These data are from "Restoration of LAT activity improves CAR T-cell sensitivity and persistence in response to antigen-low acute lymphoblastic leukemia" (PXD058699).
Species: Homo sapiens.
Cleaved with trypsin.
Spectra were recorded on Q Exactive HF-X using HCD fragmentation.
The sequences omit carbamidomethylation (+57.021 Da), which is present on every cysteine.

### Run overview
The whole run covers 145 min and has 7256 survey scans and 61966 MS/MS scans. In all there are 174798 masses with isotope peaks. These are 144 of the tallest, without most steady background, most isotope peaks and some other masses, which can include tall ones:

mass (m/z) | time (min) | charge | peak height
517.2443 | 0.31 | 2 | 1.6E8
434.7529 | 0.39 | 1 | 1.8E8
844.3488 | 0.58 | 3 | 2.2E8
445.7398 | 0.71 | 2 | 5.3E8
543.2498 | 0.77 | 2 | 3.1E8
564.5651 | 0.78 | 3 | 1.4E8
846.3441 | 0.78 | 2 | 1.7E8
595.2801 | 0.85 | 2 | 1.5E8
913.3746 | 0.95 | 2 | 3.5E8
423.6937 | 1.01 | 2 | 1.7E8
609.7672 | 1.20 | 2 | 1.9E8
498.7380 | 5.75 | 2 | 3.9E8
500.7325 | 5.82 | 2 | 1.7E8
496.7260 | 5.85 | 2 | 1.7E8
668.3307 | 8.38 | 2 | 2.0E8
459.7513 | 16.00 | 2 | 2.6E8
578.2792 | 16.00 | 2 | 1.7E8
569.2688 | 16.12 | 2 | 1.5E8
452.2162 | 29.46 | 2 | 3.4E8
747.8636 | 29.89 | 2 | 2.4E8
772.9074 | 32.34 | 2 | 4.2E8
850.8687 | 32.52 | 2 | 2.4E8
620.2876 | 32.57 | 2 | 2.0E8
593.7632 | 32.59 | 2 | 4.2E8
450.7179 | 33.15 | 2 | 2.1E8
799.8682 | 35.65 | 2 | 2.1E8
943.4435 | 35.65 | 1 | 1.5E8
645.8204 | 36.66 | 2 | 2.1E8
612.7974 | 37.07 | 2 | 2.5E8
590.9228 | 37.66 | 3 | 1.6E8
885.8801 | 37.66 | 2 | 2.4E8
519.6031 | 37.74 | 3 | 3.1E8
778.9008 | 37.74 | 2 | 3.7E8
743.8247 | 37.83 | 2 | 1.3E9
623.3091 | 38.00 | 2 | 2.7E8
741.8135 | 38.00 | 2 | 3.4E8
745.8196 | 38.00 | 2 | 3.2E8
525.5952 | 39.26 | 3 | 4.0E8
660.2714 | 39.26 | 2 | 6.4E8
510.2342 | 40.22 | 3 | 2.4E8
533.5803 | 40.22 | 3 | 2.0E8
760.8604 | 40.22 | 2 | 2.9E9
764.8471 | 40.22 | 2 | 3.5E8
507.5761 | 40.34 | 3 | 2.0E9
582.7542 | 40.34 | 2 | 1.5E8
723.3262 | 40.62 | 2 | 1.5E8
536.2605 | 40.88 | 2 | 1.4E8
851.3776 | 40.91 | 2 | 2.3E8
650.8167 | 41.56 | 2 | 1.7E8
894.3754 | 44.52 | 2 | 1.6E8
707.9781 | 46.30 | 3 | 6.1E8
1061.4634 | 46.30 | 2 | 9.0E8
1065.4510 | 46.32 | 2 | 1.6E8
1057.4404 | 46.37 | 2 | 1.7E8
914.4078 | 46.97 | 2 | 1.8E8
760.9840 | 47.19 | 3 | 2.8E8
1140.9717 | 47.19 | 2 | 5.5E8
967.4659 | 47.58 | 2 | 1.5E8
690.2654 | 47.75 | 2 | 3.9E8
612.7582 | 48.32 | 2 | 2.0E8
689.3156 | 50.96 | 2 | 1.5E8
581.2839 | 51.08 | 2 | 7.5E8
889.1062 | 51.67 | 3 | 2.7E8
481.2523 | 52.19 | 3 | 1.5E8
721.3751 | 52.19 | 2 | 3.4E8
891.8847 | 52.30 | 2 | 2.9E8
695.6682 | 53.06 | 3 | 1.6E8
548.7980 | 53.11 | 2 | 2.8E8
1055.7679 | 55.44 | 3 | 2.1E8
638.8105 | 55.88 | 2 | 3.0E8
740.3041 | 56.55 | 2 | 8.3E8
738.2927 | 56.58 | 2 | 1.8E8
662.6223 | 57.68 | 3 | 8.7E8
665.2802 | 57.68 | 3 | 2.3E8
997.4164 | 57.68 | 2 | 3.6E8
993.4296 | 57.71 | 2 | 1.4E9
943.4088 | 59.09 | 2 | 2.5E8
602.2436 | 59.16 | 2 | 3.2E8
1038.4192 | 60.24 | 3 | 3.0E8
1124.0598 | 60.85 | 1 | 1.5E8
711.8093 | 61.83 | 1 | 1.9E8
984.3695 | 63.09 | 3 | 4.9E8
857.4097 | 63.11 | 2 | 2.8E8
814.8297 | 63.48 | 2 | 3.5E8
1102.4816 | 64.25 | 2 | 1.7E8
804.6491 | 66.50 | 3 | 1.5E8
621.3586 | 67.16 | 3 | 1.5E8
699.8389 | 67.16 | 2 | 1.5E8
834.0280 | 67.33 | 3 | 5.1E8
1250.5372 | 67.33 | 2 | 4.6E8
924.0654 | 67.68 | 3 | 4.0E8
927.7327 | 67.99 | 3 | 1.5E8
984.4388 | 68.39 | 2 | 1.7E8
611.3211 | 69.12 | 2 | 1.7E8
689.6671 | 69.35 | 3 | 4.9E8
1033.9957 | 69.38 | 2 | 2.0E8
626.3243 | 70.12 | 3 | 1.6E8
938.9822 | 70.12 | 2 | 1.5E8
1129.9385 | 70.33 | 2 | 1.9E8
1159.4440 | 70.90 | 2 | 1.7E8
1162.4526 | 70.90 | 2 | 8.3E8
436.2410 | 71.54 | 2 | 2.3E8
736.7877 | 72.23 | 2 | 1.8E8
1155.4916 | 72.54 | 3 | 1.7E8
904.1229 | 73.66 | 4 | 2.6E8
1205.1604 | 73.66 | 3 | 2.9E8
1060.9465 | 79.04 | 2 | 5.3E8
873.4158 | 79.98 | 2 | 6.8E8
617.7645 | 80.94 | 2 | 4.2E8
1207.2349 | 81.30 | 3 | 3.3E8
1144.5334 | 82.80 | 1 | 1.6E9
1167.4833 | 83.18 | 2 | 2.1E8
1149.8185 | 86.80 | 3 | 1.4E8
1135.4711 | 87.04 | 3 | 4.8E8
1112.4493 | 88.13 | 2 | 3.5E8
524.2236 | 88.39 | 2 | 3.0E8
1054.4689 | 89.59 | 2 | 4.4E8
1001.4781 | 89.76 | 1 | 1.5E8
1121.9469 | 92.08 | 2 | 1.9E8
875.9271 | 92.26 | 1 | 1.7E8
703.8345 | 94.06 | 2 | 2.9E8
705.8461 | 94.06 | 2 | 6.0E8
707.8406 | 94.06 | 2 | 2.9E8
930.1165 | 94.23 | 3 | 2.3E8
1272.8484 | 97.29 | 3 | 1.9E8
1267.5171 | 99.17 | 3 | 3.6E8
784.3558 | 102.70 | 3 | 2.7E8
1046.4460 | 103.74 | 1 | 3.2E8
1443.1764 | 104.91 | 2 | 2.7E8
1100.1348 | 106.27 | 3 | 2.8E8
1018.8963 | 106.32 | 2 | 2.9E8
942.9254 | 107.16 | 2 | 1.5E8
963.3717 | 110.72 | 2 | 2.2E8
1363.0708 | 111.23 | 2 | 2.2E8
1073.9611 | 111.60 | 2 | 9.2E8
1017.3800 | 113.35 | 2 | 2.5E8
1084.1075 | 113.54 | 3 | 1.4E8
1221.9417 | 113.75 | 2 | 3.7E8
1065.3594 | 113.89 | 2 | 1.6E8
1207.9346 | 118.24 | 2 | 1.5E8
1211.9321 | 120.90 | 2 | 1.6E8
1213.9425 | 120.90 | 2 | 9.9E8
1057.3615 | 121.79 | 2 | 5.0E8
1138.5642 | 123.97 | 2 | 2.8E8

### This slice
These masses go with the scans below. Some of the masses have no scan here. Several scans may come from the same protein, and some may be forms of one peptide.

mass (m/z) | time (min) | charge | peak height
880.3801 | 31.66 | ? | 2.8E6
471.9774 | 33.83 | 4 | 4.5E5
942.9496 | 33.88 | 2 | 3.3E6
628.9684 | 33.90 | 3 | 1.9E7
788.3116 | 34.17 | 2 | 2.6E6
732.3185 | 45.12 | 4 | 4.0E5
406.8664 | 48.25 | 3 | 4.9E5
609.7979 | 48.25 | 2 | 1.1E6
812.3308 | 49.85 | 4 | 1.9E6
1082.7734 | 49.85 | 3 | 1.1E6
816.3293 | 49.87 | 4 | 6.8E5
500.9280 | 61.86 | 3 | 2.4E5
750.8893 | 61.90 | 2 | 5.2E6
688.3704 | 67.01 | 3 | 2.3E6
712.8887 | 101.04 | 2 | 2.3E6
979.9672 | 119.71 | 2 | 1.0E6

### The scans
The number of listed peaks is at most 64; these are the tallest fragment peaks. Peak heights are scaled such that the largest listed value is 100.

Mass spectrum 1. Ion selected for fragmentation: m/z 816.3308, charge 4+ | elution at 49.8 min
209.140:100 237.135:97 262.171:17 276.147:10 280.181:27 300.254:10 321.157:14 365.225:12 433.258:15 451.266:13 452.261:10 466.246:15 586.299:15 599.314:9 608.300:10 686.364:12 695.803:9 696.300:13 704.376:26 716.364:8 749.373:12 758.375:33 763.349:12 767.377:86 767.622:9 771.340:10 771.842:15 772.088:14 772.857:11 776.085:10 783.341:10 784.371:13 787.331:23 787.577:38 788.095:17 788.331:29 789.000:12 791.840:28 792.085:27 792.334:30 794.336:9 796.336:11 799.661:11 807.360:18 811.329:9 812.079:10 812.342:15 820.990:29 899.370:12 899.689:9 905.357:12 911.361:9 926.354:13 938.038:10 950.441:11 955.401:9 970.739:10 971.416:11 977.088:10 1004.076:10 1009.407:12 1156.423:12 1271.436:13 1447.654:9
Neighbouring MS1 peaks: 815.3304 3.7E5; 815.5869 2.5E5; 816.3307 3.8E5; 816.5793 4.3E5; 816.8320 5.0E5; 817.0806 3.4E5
Annotated peaks: 209.140 -> a2, 237.135 -> b2, 792.334 -> precursor-H3PO4(4+) iso2, 820.990 -> y21(3+), 791.840 -> precursor-H3PO4(4+), 280.181 -> y2, 792.085 -> precursor-H3PO4(4+) iso1, 704.376 -> b7-H3PO4, 262.171 -> y2-H2O, 433.258 -> b4-H2O, 466.246 -> y4, 451.266 -> b4, 926.354 -> y8, 1271.436 -> y11, 696.300 -> y6, 812.079 -> precursor-NH3(4+), 811.329 -> y7
Call: HVTLPSS(ph)PR(+6)SNT(ph)PM(ox)GDK(+4)DDDDDDDADEK(+4)
Confidence: low
Lower-ranked matches: HVTLPSS(ph)PR(+6)S(ph)NTPM(ox)GDK(+4)DDDDDDDADEK(+4) (very low); HVTLPS(ph)SPR(+6)SNT(ph)PM(ox)GDK(+4)DDDDDDDADEK(+4) (very low)
Localization is not certain.
Source protein: E3 ubiquitin-protein ligase UBR4 (UBR4, Q5T4S7), if the peptide is right

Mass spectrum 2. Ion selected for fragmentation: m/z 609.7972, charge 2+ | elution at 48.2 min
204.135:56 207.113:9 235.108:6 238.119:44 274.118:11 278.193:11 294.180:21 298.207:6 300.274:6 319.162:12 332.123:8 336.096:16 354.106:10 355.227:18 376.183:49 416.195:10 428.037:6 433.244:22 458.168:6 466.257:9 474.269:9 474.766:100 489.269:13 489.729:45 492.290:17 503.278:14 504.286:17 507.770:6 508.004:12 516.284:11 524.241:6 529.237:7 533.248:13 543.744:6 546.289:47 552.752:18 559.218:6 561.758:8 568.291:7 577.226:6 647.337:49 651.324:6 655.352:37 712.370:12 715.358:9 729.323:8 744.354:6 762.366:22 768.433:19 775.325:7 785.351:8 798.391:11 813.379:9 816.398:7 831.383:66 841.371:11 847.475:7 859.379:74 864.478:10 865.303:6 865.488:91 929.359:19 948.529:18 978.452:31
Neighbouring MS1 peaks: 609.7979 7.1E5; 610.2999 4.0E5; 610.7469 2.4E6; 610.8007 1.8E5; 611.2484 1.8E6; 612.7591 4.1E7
Annotated peaks: 474.766 -> y8-H3PO4(2+), 865.488 -> y7, 655.352 -> y5, 433.244 -> y7(2+), 768.433 -> y6, 355.227 -> y3, 948.529 -> y8-H3PO4, 492.290 -> y4, 336.096 -> b3-H2O, 354.106 -> b3, 715.358 -> internal PLYHGF, 568.291 -> internal PLYHG, 298.207 -> y2
Call: ATT(ph)PLYHGFK(+4)
Confidence: high
Source protein: E3 ubiquitin-protein ligase UBR4 (UBR4, Q5T4S7)

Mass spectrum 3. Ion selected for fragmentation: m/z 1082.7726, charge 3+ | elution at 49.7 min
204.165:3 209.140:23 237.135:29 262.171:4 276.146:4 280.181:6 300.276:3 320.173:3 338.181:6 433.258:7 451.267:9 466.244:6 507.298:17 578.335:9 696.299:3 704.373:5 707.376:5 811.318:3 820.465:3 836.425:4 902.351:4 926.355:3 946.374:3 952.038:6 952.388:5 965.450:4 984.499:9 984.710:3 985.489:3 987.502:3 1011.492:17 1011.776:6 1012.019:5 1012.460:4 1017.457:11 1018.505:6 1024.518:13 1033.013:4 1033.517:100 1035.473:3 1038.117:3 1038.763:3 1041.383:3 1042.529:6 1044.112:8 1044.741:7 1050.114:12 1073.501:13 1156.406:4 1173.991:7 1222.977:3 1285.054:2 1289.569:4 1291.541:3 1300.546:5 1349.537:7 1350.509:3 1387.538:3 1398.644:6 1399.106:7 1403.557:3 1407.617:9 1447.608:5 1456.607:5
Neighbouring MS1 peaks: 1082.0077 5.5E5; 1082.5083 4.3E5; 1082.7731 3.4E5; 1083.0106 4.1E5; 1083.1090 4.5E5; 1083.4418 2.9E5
Annotated peaks: 237.135 -> b2, 209.140 -> a2, 1050.114 -> precursor-H3PO4(3+), 451.267 -> b4, 1173.991 -> y21-H3PO4(2+), 433.258 -> b4-H2O, 1349.537 -> y24-H3PO4(2+), 280.181 -> y2, 338.181 -> b3, 466.244 -> y4, 1456.607 -> y26-H3PO4(2+), 704.373 -> b7-H3PO4, 1156.406 -> y10, 902.351 -> y16(2+), 262.171 -> y2-H2O, 696.299 -> y6, 1403.557 -> y12, 1222.977 -> y21(2+), 811.318 -> y7, 320.173 -> b3-H2O, 926.355 -> y8, 1041.383 -> y9
Call: HVTLPSS(ph)PR(+6)SNT(ph)PMGDK(+4)DDDDDDDADEK(+4)
Confidence: medium
Lower-ranked matches: HVTLPSS(ph)PR(+6)S(ph)NTPMGDK(+4)DDDDDDDADEK(+4) (very low); HVTLPS(ph)SPR(+6)SNT(ph)PMGDK(+4)DDDDDDDADEK(+4) (very low)
Localization is not certain.
Source protein: E3 ubiquitin-protein ligase UBR4 (UBR4, Q5T4S7)

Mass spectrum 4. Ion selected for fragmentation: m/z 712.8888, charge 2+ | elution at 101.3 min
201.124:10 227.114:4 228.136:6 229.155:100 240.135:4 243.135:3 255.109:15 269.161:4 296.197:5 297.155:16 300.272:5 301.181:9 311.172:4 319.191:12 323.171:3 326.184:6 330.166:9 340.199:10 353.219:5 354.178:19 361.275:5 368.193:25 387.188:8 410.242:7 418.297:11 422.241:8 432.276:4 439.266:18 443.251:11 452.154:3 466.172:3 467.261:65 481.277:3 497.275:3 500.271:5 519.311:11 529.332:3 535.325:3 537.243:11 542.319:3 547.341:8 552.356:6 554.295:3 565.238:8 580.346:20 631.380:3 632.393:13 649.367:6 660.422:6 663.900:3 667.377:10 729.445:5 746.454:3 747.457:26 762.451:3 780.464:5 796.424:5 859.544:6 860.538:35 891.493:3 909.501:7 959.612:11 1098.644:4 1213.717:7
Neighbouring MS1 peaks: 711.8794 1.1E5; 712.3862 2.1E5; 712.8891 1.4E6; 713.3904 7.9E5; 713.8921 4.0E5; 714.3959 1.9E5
Annotated peaks: 229.155 -> y2, 467.261 -> b6-H3PO4, 860.538 -> y8, 747.457 -> y7, 368.193 -> b5-H3PO4, 580.346 -> b7-H3PO4, 297.155 -> b4-H3PO4, 319.191 -> internal EGK(+4), 443.251 -> internal ISLE, 418.297 -> y4, 537.243 -> a6, 959.612 -> y9, 201.124 -> internal IS, 667.377 -> b8-H3PO4, 330.166 -> internal SLE, 301.181 -> internal EGK(+4)-H2O, 547.341 -> y5, 387.188 -> internal SLEG, 565.238 -> b6, 1213.717 -> y13-H3PO4, 909.501 -> b10-H3PO4, 228.136 -> b3, 660.422 -> y6, 361.275 -> y3, 780.464 -> b9-H3PO4, 729.445 -> y7-H2O, 432.276 -> internal LEGK(+4), 1098.644 -> b12-H3PO4, 243.135 -> internal LE, 529.332 -> y5-H2O, 663.900 -> precursor-H3PO4(2+), 466.172 -> b5
Call: LGGS(ph)AVISLEGK(+4)PL
Confidence: high
Source protein: Cofilin-1 (CFL1, P23528)

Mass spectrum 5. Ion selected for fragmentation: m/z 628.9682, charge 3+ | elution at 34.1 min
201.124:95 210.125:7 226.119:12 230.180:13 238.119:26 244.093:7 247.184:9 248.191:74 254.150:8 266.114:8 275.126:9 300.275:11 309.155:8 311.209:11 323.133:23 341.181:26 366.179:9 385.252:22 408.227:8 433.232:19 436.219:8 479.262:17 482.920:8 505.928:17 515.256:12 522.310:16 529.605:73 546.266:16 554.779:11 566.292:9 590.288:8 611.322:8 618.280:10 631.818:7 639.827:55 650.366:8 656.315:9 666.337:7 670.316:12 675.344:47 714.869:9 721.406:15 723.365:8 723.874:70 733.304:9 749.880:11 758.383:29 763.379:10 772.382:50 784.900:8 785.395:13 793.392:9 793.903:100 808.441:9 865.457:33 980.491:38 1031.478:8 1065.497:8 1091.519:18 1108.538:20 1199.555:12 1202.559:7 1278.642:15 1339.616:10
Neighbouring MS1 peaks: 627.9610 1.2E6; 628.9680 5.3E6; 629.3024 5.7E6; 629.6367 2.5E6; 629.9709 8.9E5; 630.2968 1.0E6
Annotated peaks: 793.903 -> y16-H3PO4(2+), 201.124 -> b2, 248.191 -> y2, 723.874 -> y14(2+), 639.827 -> y12(2+), 675.344 -> y13(2+), 980.491 -> y9, 865.457 -> y8, 758.383 -> y15-H3PO4(2+), 341.181 -> b4-H3PO4, 385.252 -> y3, 1108.538 -> y10, 433.232 -> y8(2+), 1091.519 -> y10-NH3, 522.310 -> y4, 546.266 -> y10-NH3(2+), 1278.642 -> y12, 721.406 -> y6, 230.180 -> y2-H2O, 226.119 -> internal PAG, 554.779 -> y10(2+), 566.292 -> b7-H3PO4, 808.441 -> y7, 714.869 -> y14-H2O(2+), 275.126 -> internal HH, 254.150 -> b3-H2O, 650.366 -> y5, 611.322 -> y11(2+), 244.093 -> internal QD, 666.337 -> y13-H2O(2+)
Call: SLAS(ph)PAGLQDGSAQHHPK(+4)
Confidence: high
Source protein: BLOC-3 complex member HPS4 (HPS4, Q9NQG7)

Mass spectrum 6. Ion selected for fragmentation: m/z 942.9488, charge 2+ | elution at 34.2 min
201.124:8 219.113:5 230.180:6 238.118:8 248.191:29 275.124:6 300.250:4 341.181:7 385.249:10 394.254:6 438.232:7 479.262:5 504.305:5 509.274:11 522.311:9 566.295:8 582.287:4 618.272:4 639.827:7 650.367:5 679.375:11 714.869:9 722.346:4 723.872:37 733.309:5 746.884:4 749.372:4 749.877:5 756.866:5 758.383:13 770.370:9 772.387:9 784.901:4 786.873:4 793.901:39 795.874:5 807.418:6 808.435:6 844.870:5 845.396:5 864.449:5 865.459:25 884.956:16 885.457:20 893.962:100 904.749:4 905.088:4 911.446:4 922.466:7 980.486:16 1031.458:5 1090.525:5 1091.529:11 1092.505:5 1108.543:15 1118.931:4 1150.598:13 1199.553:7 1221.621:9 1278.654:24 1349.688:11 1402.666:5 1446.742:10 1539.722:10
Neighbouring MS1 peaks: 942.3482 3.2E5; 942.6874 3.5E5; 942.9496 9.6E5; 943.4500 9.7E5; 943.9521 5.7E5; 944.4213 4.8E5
Same neutral mass as scan 5, at another charge and at about the same time. The peaks in common include that scan's y5, y7, y8, y9, y10, y12, y12(2+) and y14(2+).
Annotated peaks: 893.962 -> precursor-H3PO4(2+), 793.901 -> y16-H3PO4(2+), 723.872 -> y14(2+), 248.191 -> y2, 865.459 -> y8, 1278.654 -> y12, 980.486 -> y9, 1108.543 -> y10, 758.383 -> y15-H3PO4(2+), 679.375 -> b8-H3PO4, 1349.688 -> y13, 509.274 -> b6-H3PO4, 385.249 -> y3, 1446.742 -> y14, 1539.722 -> b16-H3PO4, 1221.621 -> y11, 714.869 -> y14-H2O(2+), 770.370 -> b16-H3PO4(2+), 522.311 -> y4, 201.124 -> b2, 566.295 -> b7-H3PO4, 438.232 -> b5-H3PO4, 341.181 -> b4-H3PO4, 922.466 -> b10-H3PO4, 639.827 -> y12(2+), 230.180 -> y2-H2O, 808.435 -> y7, 275.124 -> internal HH, 1090.525 -> y10-H2O, 650.367 -> y5, 1402.666 -> b15-H3PO4, 582.287 -> internal PAGLQD
Call: SLAS(ph)PAGLQDGSAQHHPK(+4)
Confidence: high
Source protein: BLOC-3 complex member HPS4 (HPS4, Q9NQG7)

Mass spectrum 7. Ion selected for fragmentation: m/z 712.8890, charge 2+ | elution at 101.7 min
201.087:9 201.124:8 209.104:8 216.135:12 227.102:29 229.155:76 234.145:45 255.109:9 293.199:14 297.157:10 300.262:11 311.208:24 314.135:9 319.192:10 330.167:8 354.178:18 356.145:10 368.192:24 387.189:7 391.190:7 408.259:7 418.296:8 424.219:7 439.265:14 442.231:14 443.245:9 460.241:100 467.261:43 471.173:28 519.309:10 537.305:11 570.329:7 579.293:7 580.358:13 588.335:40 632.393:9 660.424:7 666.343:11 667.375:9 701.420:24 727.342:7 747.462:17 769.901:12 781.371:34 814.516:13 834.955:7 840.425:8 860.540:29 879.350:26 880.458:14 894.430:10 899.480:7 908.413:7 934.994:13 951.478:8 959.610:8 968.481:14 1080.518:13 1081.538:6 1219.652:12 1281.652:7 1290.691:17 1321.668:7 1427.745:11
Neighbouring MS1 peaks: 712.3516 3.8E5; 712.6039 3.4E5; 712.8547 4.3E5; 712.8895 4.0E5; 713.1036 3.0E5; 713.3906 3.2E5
The same precursor as scan 4 and at about the same time. Recurring here: that scan's y2, y4, y6, y7, y8 and y9.
Annotated peaks: 229.155 -> y2, 467.261 -> b6-H3PO4, 860.540 -> y8, 368.192 -> b5-H3PO4, 747.462 -> y7, 319.192 -> internal EGK(+4), 297.157 -> b4-H3PO4, 667.375 -> b8-H3PO4, 959.610 -> y9, 330.167 -> internal SLE, 418.296 -> y4, 660.424 -> y6, 387.189 -> internal SLEG
Call: LGGS(ph)AVISLEGK(+4)PL
Confidence: high
Source protein: Cofilin-1 (CFL1, P23528)

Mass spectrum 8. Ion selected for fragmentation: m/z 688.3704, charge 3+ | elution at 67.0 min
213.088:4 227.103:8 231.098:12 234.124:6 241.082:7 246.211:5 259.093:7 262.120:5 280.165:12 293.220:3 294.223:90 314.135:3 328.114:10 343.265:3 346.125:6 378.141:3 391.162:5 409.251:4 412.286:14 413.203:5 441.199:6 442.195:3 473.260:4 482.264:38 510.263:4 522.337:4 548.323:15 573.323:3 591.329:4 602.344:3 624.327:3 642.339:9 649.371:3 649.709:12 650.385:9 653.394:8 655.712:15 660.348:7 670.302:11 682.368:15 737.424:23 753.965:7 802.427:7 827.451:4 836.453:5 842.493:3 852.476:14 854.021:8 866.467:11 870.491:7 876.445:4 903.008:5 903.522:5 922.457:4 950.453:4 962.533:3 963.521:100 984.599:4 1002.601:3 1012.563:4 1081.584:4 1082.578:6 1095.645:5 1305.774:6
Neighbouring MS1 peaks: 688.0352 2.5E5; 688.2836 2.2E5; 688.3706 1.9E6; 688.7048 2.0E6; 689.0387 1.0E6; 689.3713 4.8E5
Annotated peaks: 963.521 -> y8, 294.223 -> y2, 482.264 -> y8(2+), 737.424 -> y6, 682.368 -> precursor-H2O(3+), 548.323 -> y9(2+), 655.712 -> precursor-H3PO4(3+), 231.098 -> a2, 866.467 -> y7, 670.302 -> internal PESQLD, 328.114 -> b3-H2O, 854.021 -> y15-H3PO4(2+), 653.394 -> y11(2+), 227.103 -> internal PE, 753.965 -> y13-H3PO4(2+), 259.093 -> b2, 660.348 -> b6-H3PO4, 241.082 -> b2-H2O, 870.491 -> b8-H3PO4, 1082.578 -> b9-H2O, 441.199 -> b4-H2O, 346.125 -> b3, 1305.774 -> y11, 903.008 -> y15(2+), 836.453 -> b15-H3PO4(2+), 1095.645 -> y9, 246.211 -> internal LK(+4), 876.445 -> b15-H2O(2+), 510.263 -> internal LK(+4)S(ph)P, 473.260 -> y8-H2O(2+), 950.453 -> b8-H2O, 591.329 -> b5, 522.337 -> y4, 409.251 -> y3, 343.265 -> internal PLK(+4), 573.323 -> b5-H2O, 1002.601 -> b9-H3PO4, 442.195 -> internal PESQ, 602.344 -> y15(3+), 314.135 -> internal PES, 378.141 -> internal S(ph)PL
Call: EESLK(+4)S(ph)PLK(+4)PESQLDLR(+6)
Confidence: high
Source protein: Poly [ADP-ribose] polymerase 2 (PARP2, Q9UGN5)

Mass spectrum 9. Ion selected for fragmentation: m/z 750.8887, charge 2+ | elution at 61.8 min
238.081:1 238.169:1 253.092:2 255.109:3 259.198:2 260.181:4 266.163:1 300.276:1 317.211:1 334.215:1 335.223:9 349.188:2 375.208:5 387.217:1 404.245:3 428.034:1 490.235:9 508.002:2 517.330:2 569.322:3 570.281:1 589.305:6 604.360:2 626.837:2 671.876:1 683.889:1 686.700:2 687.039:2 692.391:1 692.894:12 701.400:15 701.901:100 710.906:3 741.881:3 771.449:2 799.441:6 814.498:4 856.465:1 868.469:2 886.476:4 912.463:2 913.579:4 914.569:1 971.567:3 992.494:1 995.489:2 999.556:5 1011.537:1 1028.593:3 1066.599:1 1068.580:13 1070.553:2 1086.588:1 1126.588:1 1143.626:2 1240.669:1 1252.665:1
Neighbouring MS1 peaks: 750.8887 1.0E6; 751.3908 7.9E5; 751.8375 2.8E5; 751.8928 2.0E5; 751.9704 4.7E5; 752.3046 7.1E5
Annotated peaks: 701.901 -> precursor-H3PO4(2+), 1068.580 -> b10-H3PO4, 490.235 -> b4, 335.223 -> y3, 799.441 -> b7, 589.305 -> b5, 375.208 -> b3, 999.556 -> b9, 886.476 -> b8, 260.181 -> b2, 814.498 -> y8-H3PO4, 404.245 -> y4-H3PO4, 741.881 -> precursor-H2O(2+), 1028.593 -> y10-H3PO4, 971.567 -> a9, 517.330 -> y5-H3PO4, 604.360 -> y6-H3PO4, 1143.626 -> y11-H3PO4, 771.449 -> a7, 868.469 -> b8-H2O, 626.837 -> b12-H3PO4(2+), 1240.669 -> y12-H3PO4, 238.169 -> y2, 317.211 -> y3-H2O, 1252.665 -> b12-H3PO4, 1011.537 -> y9
Call: R(+6)PDDVPLSLS(ph)PSK(+4)
Confidence: high
Source protein: Leucine-rich repeat and WD repeat-containing protein 1 (LRWD1, Q9UFC0)

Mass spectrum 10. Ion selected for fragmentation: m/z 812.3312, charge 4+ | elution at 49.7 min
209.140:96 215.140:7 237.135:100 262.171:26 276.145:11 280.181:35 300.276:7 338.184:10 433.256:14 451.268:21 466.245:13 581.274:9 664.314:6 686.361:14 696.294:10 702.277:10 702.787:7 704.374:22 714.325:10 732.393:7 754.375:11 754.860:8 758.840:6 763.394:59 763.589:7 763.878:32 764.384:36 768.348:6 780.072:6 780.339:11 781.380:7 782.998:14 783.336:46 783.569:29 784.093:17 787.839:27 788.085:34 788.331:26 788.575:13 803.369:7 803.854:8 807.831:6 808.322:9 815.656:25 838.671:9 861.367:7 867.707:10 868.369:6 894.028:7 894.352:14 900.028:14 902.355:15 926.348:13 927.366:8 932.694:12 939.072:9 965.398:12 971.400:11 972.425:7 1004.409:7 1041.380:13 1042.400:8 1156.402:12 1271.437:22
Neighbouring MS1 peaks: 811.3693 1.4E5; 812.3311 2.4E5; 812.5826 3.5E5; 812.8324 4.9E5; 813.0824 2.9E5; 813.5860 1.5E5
Annotated peaks: 237.135 -> b2, 209.140 -> a2, 280.181 -> y2, 788.085 -> precursor-H3PO4(4+) iso1, 787.839 -> precursor-H3PO4(4+), 788.331 -> precursor-H3PO4(4+) iso2, 262.171 -> y2-H2O, 815.656 -> y21(3+), 704.374 -> b7-H3PO4, 1271.437 -> y11, 451.268 -> b4, 902.355 -> y16(2+), 433.256 -> b4-H2O, 466.245 -> y4, 1041.380 -> y9, 788.575 -> precursor-H3PO4(4+) iso3, 926.348 -> y8, 932.694 -> y24(3+), 1156.402 -> y10, 696.294 -> y6, 338.184 -> b3, 702.277 -> y12(2+), 581.274 -> y5, 215.140 -> internal TL, 807.831 -> precursor-H2O(4+)
Call: HVTLPSS(ph)PR(+6)SNT(ph)PMGDK(+4)DDDDDDDADEK(+4)
Confidence: low
Lower-ranked matches: HVTLPSS(ph)PR(+6)S(ph)NTPMGDK(+4)DDDDDDDADEK(+4) (very low); HVTLPS(ph)SPR(+6)SNT(ph)PMGDK(+4)DDDDDDDADEK(+4) (very low); HVTLPSSPR(+6)S(ph)NT(ph)PMGDK(+4)DDDDDDDADEK(+4) (very low)
Localization is not certain.
Source protein: E3 ubiquitin-protein ligase UBR4 (UBR4, Q5T4S7)

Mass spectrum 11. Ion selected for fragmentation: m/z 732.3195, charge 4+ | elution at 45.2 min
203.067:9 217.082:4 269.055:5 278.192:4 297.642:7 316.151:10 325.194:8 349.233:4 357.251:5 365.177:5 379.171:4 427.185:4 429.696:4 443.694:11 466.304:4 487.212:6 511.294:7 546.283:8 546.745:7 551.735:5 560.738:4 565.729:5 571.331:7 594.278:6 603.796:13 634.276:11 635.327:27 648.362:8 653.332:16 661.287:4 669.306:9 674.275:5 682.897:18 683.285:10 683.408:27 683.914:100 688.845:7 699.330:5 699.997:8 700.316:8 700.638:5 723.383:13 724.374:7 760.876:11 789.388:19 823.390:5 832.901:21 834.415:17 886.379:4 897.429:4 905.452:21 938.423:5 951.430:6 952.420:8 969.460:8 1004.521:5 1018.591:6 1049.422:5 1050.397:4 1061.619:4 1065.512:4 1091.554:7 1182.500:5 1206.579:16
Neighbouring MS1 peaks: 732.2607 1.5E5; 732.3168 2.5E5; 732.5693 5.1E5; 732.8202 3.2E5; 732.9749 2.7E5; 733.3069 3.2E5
Annotated peaks: 832.901 -> y18(2+), 905.452 -> y9, 789.388 -> y17(2+), 834.415 -> y8, 1206.579 -> y12, 653.332 -> y13(2+), 603.796 -> y12(2+), 760.876 -> y16(2+), 683.285 -> b16-H3PO4(2+), 648.362 -> y6, 546.283 -> y11(2+), 969.460 -> y21(2+), 325.194 -> y3, 1091.554 -> y11, 688.845 -> y14(2+), 511.294 -> y5, 1004.521 -> y10, 269.055 -> b2, 897.429 -> y19(2+)
Call: TS(ph)PADHGGSVGSESGGSAVDSVAGEHSVSGR(+6)
Confidence: medium
Lower-ranked matches: TSPADHGGS(ph)VGSESGGSAVDSVAGEHSVSGR(+6) (very low); T(ph)SPADHGGSVGSESGGSAVDSVAGEHSVSGR(+6) (very low)
Localization is not certain.
Source protein: E3 ubiquitin-protein ligase UBR4 (UBR4, Q5T4S7)

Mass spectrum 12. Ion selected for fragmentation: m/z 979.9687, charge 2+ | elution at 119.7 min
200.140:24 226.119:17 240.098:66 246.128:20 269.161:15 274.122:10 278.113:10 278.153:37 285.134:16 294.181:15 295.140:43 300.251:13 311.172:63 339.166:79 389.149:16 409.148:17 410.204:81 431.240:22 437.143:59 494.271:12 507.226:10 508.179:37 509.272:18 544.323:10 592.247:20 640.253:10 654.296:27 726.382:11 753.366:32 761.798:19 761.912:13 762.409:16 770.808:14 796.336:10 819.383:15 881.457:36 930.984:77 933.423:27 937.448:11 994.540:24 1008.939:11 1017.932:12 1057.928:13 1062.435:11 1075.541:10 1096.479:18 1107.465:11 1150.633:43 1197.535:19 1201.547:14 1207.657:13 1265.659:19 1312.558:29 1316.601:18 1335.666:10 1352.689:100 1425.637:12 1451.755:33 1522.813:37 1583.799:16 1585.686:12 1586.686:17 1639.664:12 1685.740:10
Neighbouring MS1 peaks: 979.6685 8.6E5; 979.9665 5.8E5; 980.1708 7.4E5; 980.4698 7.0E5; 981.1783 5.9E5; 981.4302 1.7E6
Annotated peaks: 1352.689 -> y12, 410.204 -> b5-H3PO4, 339.166 -> b4-H3PO4, 930.984 -> precursor-H3PO4(2+), 240.098 -> b3-H3PO4, 437.143 -> b4, 1150.633 -> y10, 1522.813 -> y14, 278.153 -> y2, 508.179 -> b5, 881.457 -> y7, 1451.755 -> y13, 753.366 -> y6, 654.296 -> y5, 994.540 -> y8, 1265.659 -> y11, 509.272 -> b6-H3PO4, 409.148 -> a4, 1583.799 -> b16-H3PO4, 762.409 -> y14(2+) iso1, 1207.657 -> b13-H3PO4, 761.912 -> y14(2+), 726.382 -> y13(2+), 507.226 -> y4, 1335.666 -> y12-NH3
Call: (ac)-AS(ph)GVAVSDGVIKVFNDMK
Confidence: high
Source protein: Cofilin-1 (CFL1, P23528)

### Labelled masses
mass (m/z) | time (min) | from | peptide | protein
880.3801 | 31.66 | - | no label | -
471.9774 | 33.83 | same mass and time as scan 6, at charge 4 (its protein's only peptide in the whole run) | SLAS(ph)PAGLQDGSAQHHPK(+4) | HPS4 (rests on one peptide)
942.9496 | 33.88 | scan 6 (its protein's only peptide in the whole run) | SLAS(ph)PAGLQDGSAQHHPK(+4) | HPS4 (rests on one peptide)
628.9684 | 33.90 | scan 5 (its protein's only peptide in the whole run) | SLAS(ph)PAGLQDGSAQHHPK(+4) | HPS4 (rests on one peptide)
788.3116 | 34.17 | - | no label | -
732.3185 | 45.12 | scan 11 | TS(ph)PADHGGSVGSESGGSAVDSVAGEHSVSGR(+6) (site uncertain) | UBR4
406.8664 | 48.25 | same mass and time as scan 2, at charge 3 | ATT(ph)PLYHGFK(+4) | UBR4
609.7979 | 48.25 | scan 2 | ATT(ph)PLYHGFK(+4) | UBR4
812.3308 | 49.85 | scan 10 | HVTLPSS(ph)PR(+6)SNT(ph)PMGDK(+4)DDDDDDDADEK(+4) (site uncertain) | UBR4
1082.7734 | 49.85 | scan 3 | HVTLPSS(ph)PR(+6)SNT(ph)PMGDK(+4)DDDDDDDADEK(+4) (site uncertain) | UBR4
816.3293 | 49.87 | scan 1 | HVTLPSS(ph)PR(+6)SNT(ph)PM(ox)GDK(+4)DDDDDDDADEK(+4) (uncertain) | UBR4, if the peptide is right
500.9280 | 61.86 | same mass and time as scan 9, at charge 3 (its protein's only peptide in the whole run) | R(+6)PDDVPLSLS(ph)PSK(+4) | LRWD1 (rests on one peptide)
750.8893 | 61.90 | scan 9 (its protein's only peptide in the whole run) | R(+6)PDDVPLSLS(ph)PSK(+4) | LRWD1 (rests on one peptide)
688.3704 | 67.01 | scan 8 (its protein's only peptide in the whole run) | EESLK(+4)S(ph)PLK(+4)PESQLDLR(+6) | PARP2 (rests on one peptide)
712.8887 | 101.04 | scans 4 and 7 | LGGS(ph)AVISLEGK(+4)PL | CFL1
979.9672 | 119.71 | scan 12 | (ac)-AS(ph)GVAVSDGVIKVFNDMK | CFL1

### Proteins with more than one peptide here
- Scans 2, 3, 10 and 11: 3 peptides of E3 ubiquitin-protein ligase UBR4 (UBR4, Q5T4S7). These scans cover residues 903-912, 2713-2740 and 2884-2914 of its 5183 residues. Scan 1 may belong here too.
- Scans 4, 7 and 12: 2 peptides of Cofilin-1 (CFL1, P23528). These scans cover residues 2-19 and 153-166 of its 166 residues.